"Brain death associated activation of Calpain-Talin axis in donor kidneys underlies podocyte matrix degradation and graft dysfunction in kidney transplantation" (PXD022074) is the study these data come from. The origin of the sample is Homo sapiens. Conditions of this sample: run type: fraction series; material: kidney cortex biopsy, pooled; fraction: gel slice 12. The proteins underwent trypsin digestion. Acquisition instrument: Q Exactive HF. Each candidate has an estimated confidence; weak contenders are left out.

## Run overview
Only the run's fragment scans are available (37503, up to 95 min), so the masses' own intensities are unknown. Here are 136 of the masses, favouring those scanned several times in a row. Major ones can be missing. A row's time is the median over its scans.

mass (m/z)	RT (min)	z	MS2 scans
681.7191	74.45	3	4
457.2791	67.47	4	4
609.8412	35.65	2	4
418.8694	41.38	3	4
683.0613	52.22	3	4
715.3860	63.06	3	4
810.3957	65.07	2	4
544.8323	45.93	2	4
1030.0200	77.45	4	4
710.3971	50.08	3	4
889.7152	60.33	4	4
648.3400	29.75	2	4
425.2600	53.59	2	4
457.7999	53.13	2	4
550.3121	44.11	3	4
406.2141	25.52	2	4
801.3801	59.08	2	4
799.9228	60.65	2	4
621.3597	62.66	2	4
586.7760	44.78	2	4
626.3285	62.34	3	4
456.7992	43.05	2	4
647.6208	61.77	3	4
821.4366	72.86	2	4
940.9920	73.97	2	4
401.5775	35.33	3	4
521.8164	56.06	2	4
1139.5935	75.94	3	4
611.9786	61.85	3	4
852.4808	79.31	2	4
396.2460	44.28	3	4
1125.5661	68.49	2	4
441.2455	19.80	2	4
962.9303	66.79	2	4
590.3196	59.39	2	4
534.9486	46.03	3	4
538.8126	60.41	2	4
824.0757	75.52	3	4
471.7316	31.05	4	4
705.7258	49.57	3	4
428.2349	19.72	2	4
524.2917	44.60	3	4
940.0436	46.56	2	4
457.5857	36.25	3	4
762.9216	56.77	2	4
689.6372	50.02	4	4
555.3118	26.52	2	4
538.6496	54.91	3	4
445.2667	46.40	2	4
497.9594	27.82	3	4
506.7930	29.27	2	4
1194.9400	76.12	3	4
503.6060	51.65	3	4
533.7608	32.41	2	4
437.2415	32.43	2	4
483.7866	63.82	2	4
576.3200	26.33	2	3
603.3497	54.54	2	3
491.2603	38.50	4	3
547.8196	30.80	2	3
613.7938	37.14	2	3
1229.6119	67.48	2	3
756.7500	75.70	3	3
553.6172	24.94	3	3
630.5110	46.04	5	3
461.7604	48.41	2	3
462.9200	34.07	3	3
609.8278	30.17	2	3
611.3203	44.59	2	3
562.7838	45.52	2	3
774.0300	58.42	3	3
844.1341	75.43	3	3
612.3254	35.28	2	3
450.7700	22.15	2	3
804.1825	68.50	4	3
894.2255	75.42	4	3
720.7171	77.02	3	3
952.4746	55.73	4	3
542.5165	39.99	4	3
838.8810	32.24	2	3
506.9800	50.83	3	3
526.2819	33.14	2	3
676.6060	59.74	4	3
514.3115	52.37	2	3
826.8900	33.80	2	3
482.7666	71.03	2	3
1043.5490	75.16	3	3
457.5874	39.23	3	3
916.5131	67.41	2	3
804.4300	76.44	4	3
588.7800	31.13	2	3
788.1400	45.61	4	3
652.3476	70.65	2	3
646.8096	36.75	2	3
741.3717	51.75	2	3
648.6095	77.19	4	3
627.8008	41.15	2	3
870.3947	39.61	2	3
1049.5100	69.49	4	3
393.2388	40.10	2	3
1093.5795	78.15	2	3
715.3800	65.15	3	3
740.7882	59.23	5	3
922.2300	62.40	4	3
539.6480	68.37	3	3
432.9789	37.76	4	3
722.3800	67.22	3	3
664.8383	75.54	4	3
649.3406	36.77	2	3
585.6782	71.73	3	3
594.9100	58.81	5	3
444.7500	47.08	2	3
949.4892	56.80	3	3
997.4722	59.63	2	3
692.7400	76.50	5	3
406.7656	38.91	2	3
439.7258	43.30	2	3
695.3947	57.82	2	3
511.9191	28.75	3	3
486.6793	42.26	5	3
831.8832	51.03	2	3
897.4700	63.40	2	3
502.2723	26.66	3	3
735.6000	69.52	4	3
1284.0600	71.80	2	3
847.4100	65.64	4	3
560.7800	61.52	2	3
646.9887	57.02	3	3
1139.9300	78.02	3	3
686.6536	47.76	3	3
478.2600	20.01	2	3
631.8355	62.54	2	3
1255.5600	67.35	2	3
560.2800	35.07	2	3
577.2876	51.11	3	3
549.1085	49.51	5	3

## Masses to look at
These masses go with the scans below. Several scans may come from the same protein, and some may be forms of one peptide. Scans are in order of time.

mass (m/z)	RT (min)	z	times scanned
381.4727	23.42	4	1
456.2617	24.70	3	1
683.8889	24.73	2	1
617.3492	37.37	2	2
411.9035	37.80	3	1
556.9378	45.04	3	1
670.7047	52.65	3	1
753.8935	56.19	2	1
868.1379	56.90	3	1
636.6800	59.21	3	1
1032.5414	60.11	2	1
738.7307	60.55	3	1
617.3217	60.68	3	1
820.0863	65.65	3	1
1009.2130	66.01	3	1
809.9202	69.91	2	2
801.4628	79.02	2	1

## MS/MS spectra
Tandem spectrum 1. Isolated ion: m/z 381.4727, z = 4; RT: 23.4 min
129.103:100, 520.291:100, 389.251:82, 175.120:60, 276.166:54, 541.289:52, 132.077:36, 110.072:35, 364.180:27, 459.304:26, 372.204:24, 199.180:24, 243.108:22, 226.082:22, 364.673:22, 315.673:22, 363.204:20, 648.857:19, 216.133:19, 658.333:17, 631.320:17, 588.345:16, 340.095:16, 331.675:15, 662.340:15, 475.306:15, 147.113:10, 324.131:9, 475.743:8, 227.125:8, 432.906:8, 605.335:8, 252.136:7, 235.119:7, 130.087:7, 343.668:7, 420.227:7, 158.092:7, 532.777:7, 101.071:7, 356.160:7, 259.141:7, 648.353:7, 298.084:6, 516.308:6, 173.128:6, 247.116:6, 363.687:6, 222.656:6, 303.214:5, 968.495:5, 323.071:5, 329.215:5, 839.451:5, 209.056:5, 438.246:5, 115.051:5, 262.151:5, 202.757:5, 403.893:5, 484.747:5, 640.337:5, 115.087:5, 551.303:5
Annotation:
175.120  y1
303.214  y2
459.304  y4
588.345  y5
363.204  y6^2
839.451  y7
420.227  y7^2
968.495  y8
484.747  y8^2
541.289  y9^2
605.335  y10^2
403.893  y10^3
648.857  y11^2
432.906  y11^3
158.092  y1-NH3
475.743  y8-H2O^2
532.777  y9-NH3^2
640.337  y11-NH3^2
199.180  a2
324.131  HEG internal
329.215  ISK internal
110.072  imm(H)
Interpretation: IISKIENHEGVKR [0.99]
Protein: Pyruvate kinase PKLR (PKLR, P30613)

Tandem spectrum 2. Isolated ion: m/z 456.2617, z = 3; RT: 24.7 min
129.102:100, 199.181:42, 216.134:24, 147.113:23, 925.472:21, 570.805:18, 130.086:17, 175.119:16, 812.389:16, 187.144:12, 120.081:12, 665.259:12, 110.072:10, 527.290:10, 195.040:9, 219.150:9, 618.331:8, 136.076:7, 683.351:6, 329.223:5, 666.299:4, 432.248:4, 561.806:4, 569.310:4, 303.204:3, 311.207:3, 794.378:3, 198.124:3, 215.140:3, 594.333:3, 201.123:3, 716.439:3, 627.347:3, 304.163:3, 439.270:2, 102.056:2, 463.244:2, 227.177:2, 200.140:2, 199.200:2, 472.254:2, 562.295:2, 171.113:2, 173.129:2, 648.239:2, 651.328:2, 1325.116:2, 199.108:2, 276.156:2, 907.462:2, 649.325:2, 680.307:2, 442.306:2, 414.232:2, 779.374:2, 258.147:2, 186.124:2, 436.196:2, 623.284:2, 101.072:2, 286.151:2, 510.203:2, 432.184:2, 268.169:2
Relative to scan 1, the neutral mass is about 156.10 Da lighter. Shifted by that mass: scan 1's y2 to 147.113 (y1 here), y4 to 303.204 (y3 here), y5 to 432.248 (y4 here), y7 to 683.351 (y6 here), y8 to 812.389 (y7 here).
Annotation:
147.113  y1
303.204  y3
432.248  y4
569.310  y5
683.351  y6
812.389  y7
925.472  y8
463.244  y8^2
527.290  y9^2
570.805  y10^2
627.347  y11^2
227.177  b2
442.306  b4
129.102  y1-H2O
130.086  y1-NH3
414.232  y4-H2O
794.378  y7-H2O
907.462  y8-H2O
561.806  y10-H2O^2
562.295  y10-NH3^2
618.331  y11-H2O^2
199.181  a2
173.129  IS-CO internal
198.124  SK-H2O internal
201.123  IS internal
216.134  SK internal
311.207  ISK-H2O internal
329.223  ISK internal
102.056  imm(E)
110.072  imm(H)
Interpretation: IISKIENHEGVK [0.99]
Protein: Pyruvate kinase PKLR (PKLR, P30613)

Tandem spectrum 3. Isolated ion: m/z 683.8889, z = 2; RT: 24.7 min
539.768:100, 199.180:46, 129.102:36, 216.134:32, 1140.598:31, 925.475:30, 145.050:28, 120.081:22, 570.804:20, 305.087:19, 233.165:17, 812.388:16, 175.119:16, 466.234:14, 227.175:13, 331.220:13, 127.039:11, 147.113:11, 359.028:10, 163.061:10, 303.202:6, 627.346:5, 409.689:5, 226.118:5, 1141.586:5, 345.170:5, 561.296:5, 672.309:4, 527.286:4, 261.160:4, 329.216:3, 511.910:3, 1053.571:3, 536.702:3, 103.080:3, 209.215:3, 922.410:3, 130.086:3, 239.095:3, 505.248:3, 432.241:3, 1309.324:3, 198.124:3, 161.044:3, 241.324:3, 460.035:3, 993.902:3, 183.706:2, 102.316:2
The same neutral mass as scan 2, at another charge and at about the same time. Shared peaks include that scan's y1, y3, y4, y7, y8, y9^2, y10^2 and y11^2.
Annotation:
147.113  y1
303.202  y3
432.241  y4
812.388  y7
925.475  y8
1053.571  y9
527.286  y9^2
1140.598  y10
570.804  y10^2
627.346  y11^2
227.175  b2
561.296  b10^2
129.102  y1-H2O
130.086  y1-NH3
199.180  a2
329.216  ISK internal
Interpretation: IISKIENHEGVK [0.99]
Protein: Pyruvate kinase PKLR (PKLR, P30613)

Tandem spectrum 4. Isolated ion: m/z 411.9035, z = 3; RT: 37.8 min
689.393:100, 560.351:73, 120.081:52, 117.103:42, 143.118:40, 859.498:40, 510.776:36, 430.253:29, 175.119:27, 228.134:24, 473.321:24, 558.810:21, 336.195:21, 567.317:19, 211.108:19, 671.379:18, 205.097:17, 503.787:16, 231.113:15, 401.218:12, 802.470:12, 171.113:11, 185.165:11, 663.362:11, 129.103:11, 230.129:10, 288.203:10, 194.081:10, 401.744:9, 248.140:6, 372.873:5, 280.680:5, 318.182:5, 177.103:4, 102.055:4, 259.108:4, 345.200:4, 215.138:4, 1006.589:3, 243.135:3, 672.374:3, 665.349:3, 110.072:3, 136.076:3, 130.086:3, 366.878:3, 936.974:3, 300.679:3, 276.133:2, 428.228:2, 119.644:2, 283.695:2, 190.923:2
Annotation:
175.119  y1
288.203  y2
473.321  y4
560.351  y5
280.680  y5^2
689.393  y6
345.200  y6^2
802.470  y7
401.744  y7^2
859.498  y8
430.253  y8^2
503.787  y9^2
228.134  b2
671.379  y6-H2O
336.195  y6-H2O^2
558.810  y10-H2O^2
211.108  b2-NH3
143.118  GI-CO internal
171.113  GI internal
177.103  FG-CO internal
205.097  FG internal
215.138  IE-CO internal
243.135  IE internal
248.140  QF-CO internal
276.133  QF internal
318.182  FGI internal
102.055  imm(E)
120.081  imm(F)
Interpretation: VQFGIESGKLR [0.99]
Protein: Pyruvate kinase PKLR (PKLR, P30613)

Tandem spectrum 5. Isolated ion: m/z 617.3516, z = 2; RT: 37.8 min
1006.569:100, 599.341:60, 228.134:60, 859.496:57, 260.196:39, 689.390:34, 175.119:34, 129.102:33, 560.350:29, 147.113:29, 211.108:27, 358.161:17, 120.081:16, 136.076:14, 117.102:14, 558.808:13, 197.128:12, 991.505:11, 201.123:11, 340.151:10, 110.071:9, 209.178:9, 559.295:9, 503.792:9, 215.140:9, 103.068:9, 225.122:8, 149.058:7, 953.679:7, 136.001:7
Same neutral mass as scan 4, at another charge and at about the same time. The peaks in common include scan 4's b2, y1, y5, y6, y8 and y9^2.
Annotation:
175.119  y1
560.350  y5
689.390  y6
859.496  y8
1006.569  y9
503.792  y9^2
228.134  b2
558.808  y10-H2O^2
559.295  y10-NH3^2
211.108  b2-NH3
120.081  imm(F)
Interpretation: VQFGIESGKLR [0.99]
Protein: Pyruvate kinase PKLR (PKLR, P30613)

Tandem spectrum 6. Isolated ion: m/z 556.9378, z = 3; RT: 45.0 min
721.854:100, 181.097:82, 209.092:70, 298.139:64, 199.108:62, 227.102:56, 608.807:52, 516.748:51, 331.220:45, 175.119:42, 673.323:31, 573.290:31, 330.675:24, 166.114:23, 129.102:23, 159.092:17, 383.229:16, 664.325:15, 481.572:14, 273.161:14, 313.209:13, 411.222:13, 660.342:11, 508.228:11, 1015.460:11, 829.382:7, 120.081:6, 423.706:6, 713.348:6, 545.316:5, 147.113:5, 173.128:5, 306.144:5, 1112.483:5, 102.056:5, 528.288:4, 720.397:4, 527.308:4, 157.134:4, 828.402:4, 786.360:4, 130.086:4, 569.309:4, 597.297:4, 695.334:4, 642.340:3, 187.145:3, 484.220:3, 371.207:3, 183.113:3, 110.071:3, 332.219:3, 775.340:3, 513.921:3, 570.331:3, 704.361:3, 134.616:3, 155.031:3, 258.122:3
Annotation:
175.119  y1
331.220  y2
166.114  y2^2
545.316  y4
273.161  y4^2
660.342  y5
330.675  y5^2
423.706  y7^2
516.748  y8^2
573.290  y9^2
608.807  y10^2
673.323  y11^2
721.854  y12^2
481.572  y12^3
513.921  y13^3
227.102  b2
313.209  y2-H2O
527.308  y4-H2O
528.288  y4-NH3
828.402  y7-H2O
829.382  y7-NH3
1015.460  y8-NH3
508.228  y8-NH3^2
664.325  y11-H2O^2
713.348  y12-NH3^2
209.092  b2-H2O
306.144  b3-H2O
102.056  a1
199.108  a2
258.122  WA internal
298.139  PEA internal
371.207  AIW internal
411.222  PEAI internal
159.092  imm(W)
Interpretation: EPPEAIWADDVDRR [0.99]
Protein: Pyruvate kinase PKLR (PKLR, P30613)

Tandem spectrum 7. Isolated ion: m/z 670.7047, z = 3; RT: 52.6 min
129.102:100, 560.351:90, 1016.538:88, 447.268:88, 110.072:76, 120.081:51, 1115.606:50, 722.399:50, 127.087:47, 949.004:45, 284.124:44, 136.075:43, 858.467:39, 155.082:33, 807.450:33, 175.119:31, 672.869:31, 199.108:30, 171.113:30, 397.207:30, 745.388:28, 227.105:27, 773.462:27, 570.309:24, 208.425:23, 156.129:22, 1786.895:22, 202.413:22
Annotation:
447.268  y4
560.351  y5
773.462  y8
1016.538  y10
1115.606  y11
672.869  y13^2
722.399  y14^2
807.450  y16^2
949.004  y19^2
171.113  b2
397.207  b4
129.102  y1-H2O
127.087  GP-CO internal
155.082  GP internal
284.124  GPE internal
Interpretation: IGPEGLVTQVENGGVLGSRK [0.99]
Protein: Pyruvate kinase PKLR (PKLR, P30613)

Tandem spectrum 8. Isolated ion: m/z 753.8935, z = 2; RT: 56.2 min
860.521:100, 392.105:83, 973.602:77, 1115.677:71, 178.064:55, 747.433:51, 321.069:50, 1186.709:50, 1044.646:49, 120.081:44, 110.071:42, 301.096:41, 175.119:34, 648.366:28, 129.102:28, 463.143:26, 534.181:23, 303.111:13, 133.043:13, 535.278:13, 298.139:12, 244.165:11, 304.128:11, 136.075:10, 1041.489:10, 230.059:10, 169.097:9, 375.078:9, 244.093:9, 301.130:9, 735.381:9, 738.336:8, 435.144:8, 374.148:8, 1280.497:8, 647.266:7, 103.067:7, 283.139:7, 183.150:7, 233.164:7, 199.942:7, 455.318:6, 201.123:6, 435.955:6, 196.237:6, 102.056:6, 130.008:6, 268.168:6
Annotation:
175.119  y1
535.278  y5
648.366  y6
747.433  y7
860.521  y8
973.602  y9
1044.646  y10
1115.677  y11
1186.709  y12
321.069  b2
392.105  b3
463.143  b4
534.181  b5
647.266  b6
133.043  a1
303.111  C[Carbamidomethyl]AA internal
374.148  C[Carbamidomethyl]AAA internal
Interpretation: C[Carbamidomethyl]C[Carbamidomethyl]AAAIIVLTTTGR [0.99]
Protein: Pyruvate kinase PKLR (PKLR, P30613)

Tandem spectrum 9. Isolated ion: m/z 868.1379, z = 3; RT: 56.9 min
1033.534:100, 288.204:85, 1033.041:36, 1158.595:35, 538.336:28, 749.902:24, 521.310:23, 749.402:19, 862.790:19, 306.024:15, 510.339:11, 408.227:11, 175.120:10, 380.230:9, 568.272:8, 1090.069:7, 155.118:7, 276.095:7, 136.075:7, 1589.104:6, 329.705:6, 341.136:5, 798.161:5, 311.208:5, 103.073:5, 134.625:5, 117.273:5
Annotation:
175.120  y1
288.204  y2
329.705  y5^2
749.402  y13^2
1033.041  y19^2
155.118  b1
311.208  b3
538.336  b5
408.227  b4-NH3
521.310  b5-NH3
510.339  a5
568.272  PGAQVD internal
749.902  y13^2 isotope
Interpretation: [Delta:H(2)C(2)]-KGVNLPGAQVDLPGLSEQDVRDLR [0.40] or something unlisted [0.60]
Protein: Pyruvate kinase PKLR (PKLR, P30613), if the peptide is right

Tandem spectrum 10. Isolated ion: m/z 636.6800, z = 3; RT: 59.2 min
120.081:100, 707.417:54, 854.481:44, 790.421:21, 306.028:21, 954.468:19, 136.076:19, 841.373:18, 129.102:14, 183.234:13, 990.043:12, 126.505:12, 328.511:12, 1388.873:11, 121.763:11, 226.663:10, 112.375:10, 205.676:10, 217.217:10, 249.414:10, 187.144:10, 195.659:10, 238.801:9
Annotation:
707.417  y6
854.481  y7
841.373  b8
954.468  b9
129.102  y1-H2O
120.081  imm(F)
Interpretation: FGVEHGVDIVFASFVRK at M+1 [0.90]
Protein: Pyruvate kinase PKLR (PKLR, P30613)

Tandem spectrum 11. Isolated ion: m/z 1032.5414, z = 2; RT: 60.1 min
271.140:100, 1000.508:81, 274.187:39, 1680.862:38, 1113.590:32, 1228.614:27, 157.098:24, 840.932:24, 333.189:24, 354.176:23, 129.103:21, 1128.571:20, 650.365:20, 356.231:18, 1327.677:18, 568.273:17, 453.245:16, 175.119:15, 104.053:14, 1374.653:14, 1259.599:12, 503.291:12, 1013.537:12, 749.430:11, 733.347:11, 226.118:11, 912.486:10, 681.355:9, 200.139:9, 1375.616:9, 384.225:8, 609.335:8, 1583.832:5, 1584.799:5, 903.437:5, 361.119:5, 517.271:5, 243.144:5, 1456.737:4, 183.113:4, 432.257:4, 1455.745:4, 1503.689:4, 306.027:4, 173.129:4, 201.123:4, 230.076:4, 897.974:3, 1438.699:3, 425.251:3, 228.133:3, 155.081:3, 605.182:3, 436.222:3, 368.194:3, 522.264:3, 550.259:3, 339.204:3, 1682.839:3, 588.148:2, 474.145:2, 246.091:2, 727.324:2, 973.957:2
Annotation:
175.119  y1
274.187  y2
517.271  y4
733.347  y6
1000.508  y9
1113.590  y10
1228.614  y11
1327.677  y12
1455.745  y13
1680.862  y16
840.932  y16^2
157.098  b2
271.140  b3
384.225  b4
609.335  b7
129.103  a2
243.144  a3
356.231  a4
155.081  PG internal
200.139  NL-CO internal
226.118  PGA internal
228.133  NL internal
339.204  LPGA internal
354.176  PGAQ internal
453.245  PGAQV internal
568.273  PGAQVD internal
1456.737  y13 isotope
Interpretation: GVNLPGAQVDLPGLSEQDVR [0.99]
Protein: Pyruvate kinase PKLR (PKLR, P30613)
Probably mixed in: VTMNDEDMDTYVFAVGTR, 2+, precursor 1032.46. Ions: b2 201.123, y3 333.189, y4 432.257, y5 503.291, y6 650.365, y7 749.430, y9 1013.537, y10 1128.571, y13 1503.689

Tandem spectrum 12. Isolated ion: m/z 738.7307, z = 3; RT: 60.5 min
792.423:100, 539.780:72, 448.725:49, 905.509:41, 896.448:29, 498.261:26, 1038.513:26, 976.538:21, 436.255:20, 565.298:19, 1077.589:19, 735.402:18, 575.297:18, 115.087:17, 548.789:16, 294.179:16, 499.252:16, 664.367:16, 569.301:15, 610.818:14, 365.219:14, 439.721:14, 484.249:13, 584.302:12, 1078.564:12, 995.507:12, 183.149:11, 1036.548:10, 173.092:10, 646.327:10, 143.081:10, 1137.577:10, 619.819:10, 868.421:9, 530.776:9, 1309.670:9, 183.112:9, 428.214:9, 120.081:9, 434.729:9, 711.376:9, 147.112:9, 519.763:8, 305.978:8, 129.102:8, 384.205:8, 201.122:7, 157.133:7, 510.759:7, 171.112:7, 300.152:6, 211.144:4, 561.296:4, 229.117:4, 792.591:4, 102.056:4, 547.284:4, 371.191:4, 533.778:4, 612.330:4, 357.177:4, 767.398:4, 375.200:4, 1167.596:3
Annotation:
147.112  y1
294.179  y2
365.219  y3
183.112  y3^2
436.255  y4
565.298  y5
664.367  y6
735.402  y7
792.423  y8
905.509  y9
976.538  y10
1077.589  y11
1036.548  y20^2
143.081  b2
711.376  b7
1038.513  b10
519.763  b10^2
1137.577  b11
569.301  b11^2
619.819  b12^2
1309.670  b13
129.102  y1-H2O
547.284  y5-H2O
510.759  b10-H2O^2
610.818  b12-H2O^2
646.327  b13-H2O^2
767.398  b16-NH3^2
115.087  a2
171.112  IG internal
173.092  TA internal
183.149  PL-CO internal
201.122  LS internal
211.144  PL internal
229.117  EV internal
300.152  AVE internal
357.177  GAVE internal
371.191  AVEA internal
102.056  imm(E)
120.081  imm(F)
Interpretation: AAPLSRDPTEVTAIGAVEAAFK [0.99]
Protein: Pyruvate kinase PKLR (PKLR, P30613)

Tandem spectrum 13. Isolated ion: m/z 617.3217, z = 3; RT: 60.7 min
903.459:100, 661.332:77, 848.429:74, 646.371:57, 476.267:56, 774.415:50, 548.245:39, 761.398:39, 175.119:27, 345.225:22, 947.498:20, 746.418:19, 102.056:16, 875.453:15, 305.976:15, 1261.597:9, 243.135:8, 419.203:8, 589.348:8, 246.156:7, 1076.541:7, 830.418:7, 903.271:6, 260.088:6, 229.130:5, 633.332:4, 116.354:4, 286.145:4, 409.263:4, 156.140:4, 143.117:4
Annotation:
175.119  y1
246.156  y2
345.225  y3
476.267  y4
589.348  y5
646.371  y6
761.398  y7
848.429  y8
947.498  y9
1076.541  y10
419.203  b3
548.245  b4
661.332  b5
774.415  b6
903.459  b7
1261.597  b11
229.130  y2-NH3
830.418  y8-H2O
633.332  a5
746.418  a6
243.135  EI internal
260.088  SDG internal
102.056  imm(E)
Interpretation: RFDEILEVSDGIMVAR [0.99]
Protein: Pyruvate kinase PKLR (PKLR, P30613)

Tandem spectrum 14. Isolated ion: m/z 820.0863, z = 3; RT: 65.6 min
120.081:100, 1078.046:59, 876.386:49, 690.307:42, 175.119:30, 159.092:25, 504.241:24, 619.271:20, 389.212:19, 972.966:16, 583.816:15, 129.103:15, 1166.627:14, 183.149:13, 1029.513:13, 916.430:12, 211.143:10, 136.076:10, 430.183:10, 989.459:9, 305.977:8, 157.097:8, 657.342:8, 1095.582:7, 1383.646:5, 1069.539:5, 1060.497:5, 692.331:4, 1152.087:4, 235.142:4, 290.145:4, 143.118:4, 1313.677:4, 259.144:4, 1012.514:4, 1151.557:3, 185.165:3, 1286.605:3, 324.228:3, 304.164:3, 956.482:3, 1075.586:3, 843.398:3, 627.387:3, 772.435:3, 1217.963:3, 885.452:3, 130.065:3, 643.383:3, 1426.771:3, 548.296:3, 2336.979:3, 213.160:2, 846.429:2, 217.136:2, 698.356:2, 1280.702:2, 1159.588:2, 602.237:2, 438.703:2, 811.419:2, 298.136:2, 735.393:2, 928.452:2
Annotation:
175.119  y1
290.145  y2
389.212  y3
504.241  y4
619.271  y5
690.307  y6
876.386  y7
438.703  y7^2
989.459  y8
1060.497  y9
1286.605  y11
1383.646  y12
692.331  y12^2
916.430  y15^2
972.966  y16^2
1029.513  y17^2
1078.046  y18^2
1151.557  y19^2
157.097  b2
304.164  b3
627.387  b6
1075.586  b9
735.393  b13^2
602.237  y5-NH3
430.183  y7-NH3^2
1069.539  y18-NH3^2
772.435  b7-H2O
129.103  a2
183.149  PL-CO internal
211.143  PL internal
298.136  PEA internal
324.228  PLL internal
120.081  imm(F)
136.076  imm(Y)
159.092  imm(W)
Interpretation: GVFPLLYREPPEAIWADDVDR [0.99]
Protein: Pyruvate kinase PKLR (PKLR, P30613)

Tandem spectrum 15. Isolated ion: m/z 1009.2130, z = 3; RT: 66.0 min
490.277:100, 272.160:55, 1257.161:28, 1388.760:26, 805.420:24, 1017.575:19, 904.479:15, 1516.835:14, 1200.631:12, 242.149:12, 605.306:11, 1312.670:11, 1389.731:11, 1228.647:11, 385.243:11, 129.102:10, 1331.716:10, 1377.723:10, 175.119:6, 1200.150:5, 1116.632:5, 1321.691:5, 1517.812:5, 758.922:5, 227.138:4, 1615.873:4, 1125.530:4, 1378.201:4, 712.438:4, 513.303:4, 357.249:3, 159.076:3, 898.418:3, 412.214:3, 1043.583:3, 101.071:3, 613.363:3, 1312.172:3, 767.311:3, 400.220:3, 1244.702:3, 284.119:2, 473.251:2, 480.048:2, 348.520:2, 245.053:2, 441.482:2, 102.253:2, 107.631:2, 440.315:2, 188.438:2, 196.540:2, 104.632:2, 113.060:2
Annotation:
175.119  y1
490.277  y4
605.306  y5
805.420  y7
904.479  y8
1017.575  y9
1116.632  y10
1244.702  y11
1331.716  y12
1388.760  y13
1516.835  y14
758.922  y14^2
1043.583  y19^2
1200.150  y22^2
1228.647  y23^2
1257.161  y24^2
1377.723  y26^2
159.076  b2
272.160  b3
385.243  b4
513.303  b5
473.251  y4-NH3
1312.172  y25-H2O^2
1312.670  y25-NH3^2
357.249  a4
242.149  LQ internal
101.071  imm(Q)
Interpretation: TGILQGGPESEVELVKGSQVLVTVDPAFR [0.99]
Protein: Pyruvate kinase PKLR (PKLR, P30613)

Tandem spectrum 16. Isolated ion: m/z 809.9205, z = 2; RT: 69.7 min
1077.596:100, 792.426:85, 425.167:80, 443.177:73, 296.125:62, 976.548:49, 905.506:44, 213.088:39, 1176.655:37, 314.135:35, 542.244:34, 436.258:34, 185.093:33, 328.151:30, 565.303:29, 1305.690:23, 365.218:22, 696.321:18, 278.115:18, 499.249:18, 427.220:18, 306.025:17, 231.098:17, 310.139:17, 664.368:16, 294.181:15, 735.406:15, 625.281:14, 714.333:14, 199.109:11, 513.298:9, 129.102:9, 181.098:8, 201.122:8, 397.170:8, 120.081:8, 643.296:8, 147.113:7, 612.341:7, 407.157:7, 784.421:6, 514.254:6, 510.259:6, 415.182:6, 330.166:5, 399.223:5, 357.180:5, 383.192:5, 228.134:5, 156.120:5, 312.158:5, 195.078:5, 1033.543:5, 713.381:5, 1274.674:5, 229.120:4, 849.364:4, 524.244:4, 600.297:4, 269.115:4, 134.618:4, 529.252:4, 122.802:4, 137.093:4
Against scan 12, this peptide measures about 595.34 Da lighter. The peaks in common include that scan's y4, y5, y6, y7, y8, y9, y10 and y11. Shifted by that mass: that scan's b10 to 443.177 (b4 here), b11 to 542.244 (b5 here), b13 to 714.333 (b7 here).
Annotation:
147.113  y1
294.181  y2
365.218  y3
436.258  y4
565.303  y5
664.368  y6
735.406  y7
792.426  y8
905.506  y9
976.548  y10
1077.596  y11
1176.655  y12
1305.690  y13
213.088  b2
314.135  b3
443.177  b4
542.244  b5
643.296  b6
714.333  b7
129.102  y1-H2O
195.078  b2-H2O
296.125  b3-H2O
425.167  b4-H2O
524.244  b5-H2O
625.281  b6-H2O
696.321  b7-H2O
185.093  a2
415.182  a4
514.254  a5
181.098  PT-H2O internal
199.109  PT internal
201.122  VT internal
228.134  GAV internal
229.120  EV internal
231.098  TE internal
310.139  PTE-H2O internal
312.158  TEV-H2O internal
328.151  PTE internal
330.166  TEV internal
357.180  GAVE internal
427.220  PTEV internal
120.081  imm(F)
Interpretation: DPTEVTAIGAVEAAFK [0.99]
Protein: Pyruvate kinase PKLR (PKLR, P30613)

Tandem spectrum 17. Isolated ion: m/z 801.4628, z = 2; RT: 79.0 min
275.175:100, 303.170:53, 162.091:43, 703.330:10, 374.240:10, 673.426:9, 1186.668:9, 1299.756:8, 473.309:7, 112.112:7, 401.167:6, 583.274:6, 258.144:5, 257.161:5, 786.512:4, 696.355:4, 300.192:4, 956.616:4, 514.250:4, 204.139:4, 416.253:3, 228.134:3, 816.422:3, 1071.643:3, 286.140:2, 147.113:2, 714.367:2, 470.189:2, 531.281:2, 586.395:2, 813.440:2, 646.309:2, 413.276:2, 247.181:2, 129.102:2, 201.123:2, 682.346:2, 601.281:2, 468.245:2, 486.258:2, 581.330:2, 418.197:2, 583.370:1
Annotation:
147.113  y1
275.175  y2
374.240  y3
473.309  y4
586.395  y5
673.426  y6
786.512  y7
956.616  y9
1071.643  y10
1186.668  y11
1299.756  y12
303.170  b2
416.253  b3
531.281  b4
646.309  b5
703.330  b6
816.422  b7
129.102  y1-H2O
257.161  y2-H2O
258.144  y2-NH3
112.112  a1
201.123  IS internal
228.134  VQ internal
286.140  DGL internal
300.192  SLV internal
401.167  IDDG internal
413.276  ISLV internal
Interpretation: [Delta:H(2)C(2)]-IYIDDGLISLVVQK [0.85] or something unlisted [0.15]
Protein: Pyruvate kinase PKLR (PKLR, P30613)

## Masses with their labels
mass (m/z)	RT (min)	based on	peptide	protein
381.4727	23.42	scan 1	IISKIENHEGVKR	PKLR
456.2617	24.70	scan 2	IISKIENHEGVK	PKLR
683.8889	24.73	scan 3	IISKIENHEGVK	PKLR
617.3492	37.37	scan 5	VQFGIESGKLR	PKLR
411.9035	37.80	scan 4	VQFGIESGKLR	PKLR
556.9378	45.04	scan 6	EPPEAIWADDVDRR	PKLR
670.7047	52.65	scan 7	IGPEGLVTQVENGGVLGSRK	PKLR
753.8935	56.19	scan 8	C[Carbamidomethyl]C[Carbamidomethyl]AAAIIVLTTTGR	PKLR
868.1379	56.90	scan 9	[Delta:H(2)C(2)]-KGVNLPGAQVDLPGLSEQDVRDLR (only a guess)	PKLR, if the peptide is right
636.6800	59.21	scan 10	FGVEHGVDIVFASFVRK at M+1	PKLR
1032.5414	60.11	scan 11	GVNLPGAQVDLPGLSEQDVR	PKLR
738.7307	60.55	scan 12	AAPLSRDPTEVTAIGAVEAAFK	PKLR
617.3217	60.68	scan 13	RFDEILEVSDGIMVAR	PKLR
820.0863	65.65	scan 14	GVFPLLYREPPEAIWADDVDR	PKLR
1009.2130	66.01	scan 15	TGILQGGPESEVELVKGSQVLVTVDPAFR	PKLR
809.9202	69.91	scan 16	DPTEVTAIGAVEAAFK	PKLR
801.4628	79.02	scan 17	[Delta:H(2)C(2)]-IYIDDGLISLVVQK	PKLR

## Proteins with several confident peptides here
- Scans 1, 2, 3, 4, 5, 6, 7, 8, 10, 11, 12, 13, 14, 15, 16 and 17: 14 peptides of Pyruvate kinase PKLR (PKLR, P30613). These scans cover residues 164-192, 217-270, 274-290, 310-337, 444-479 and 511-543 of its 574 residues. Scan 9 may belong here too.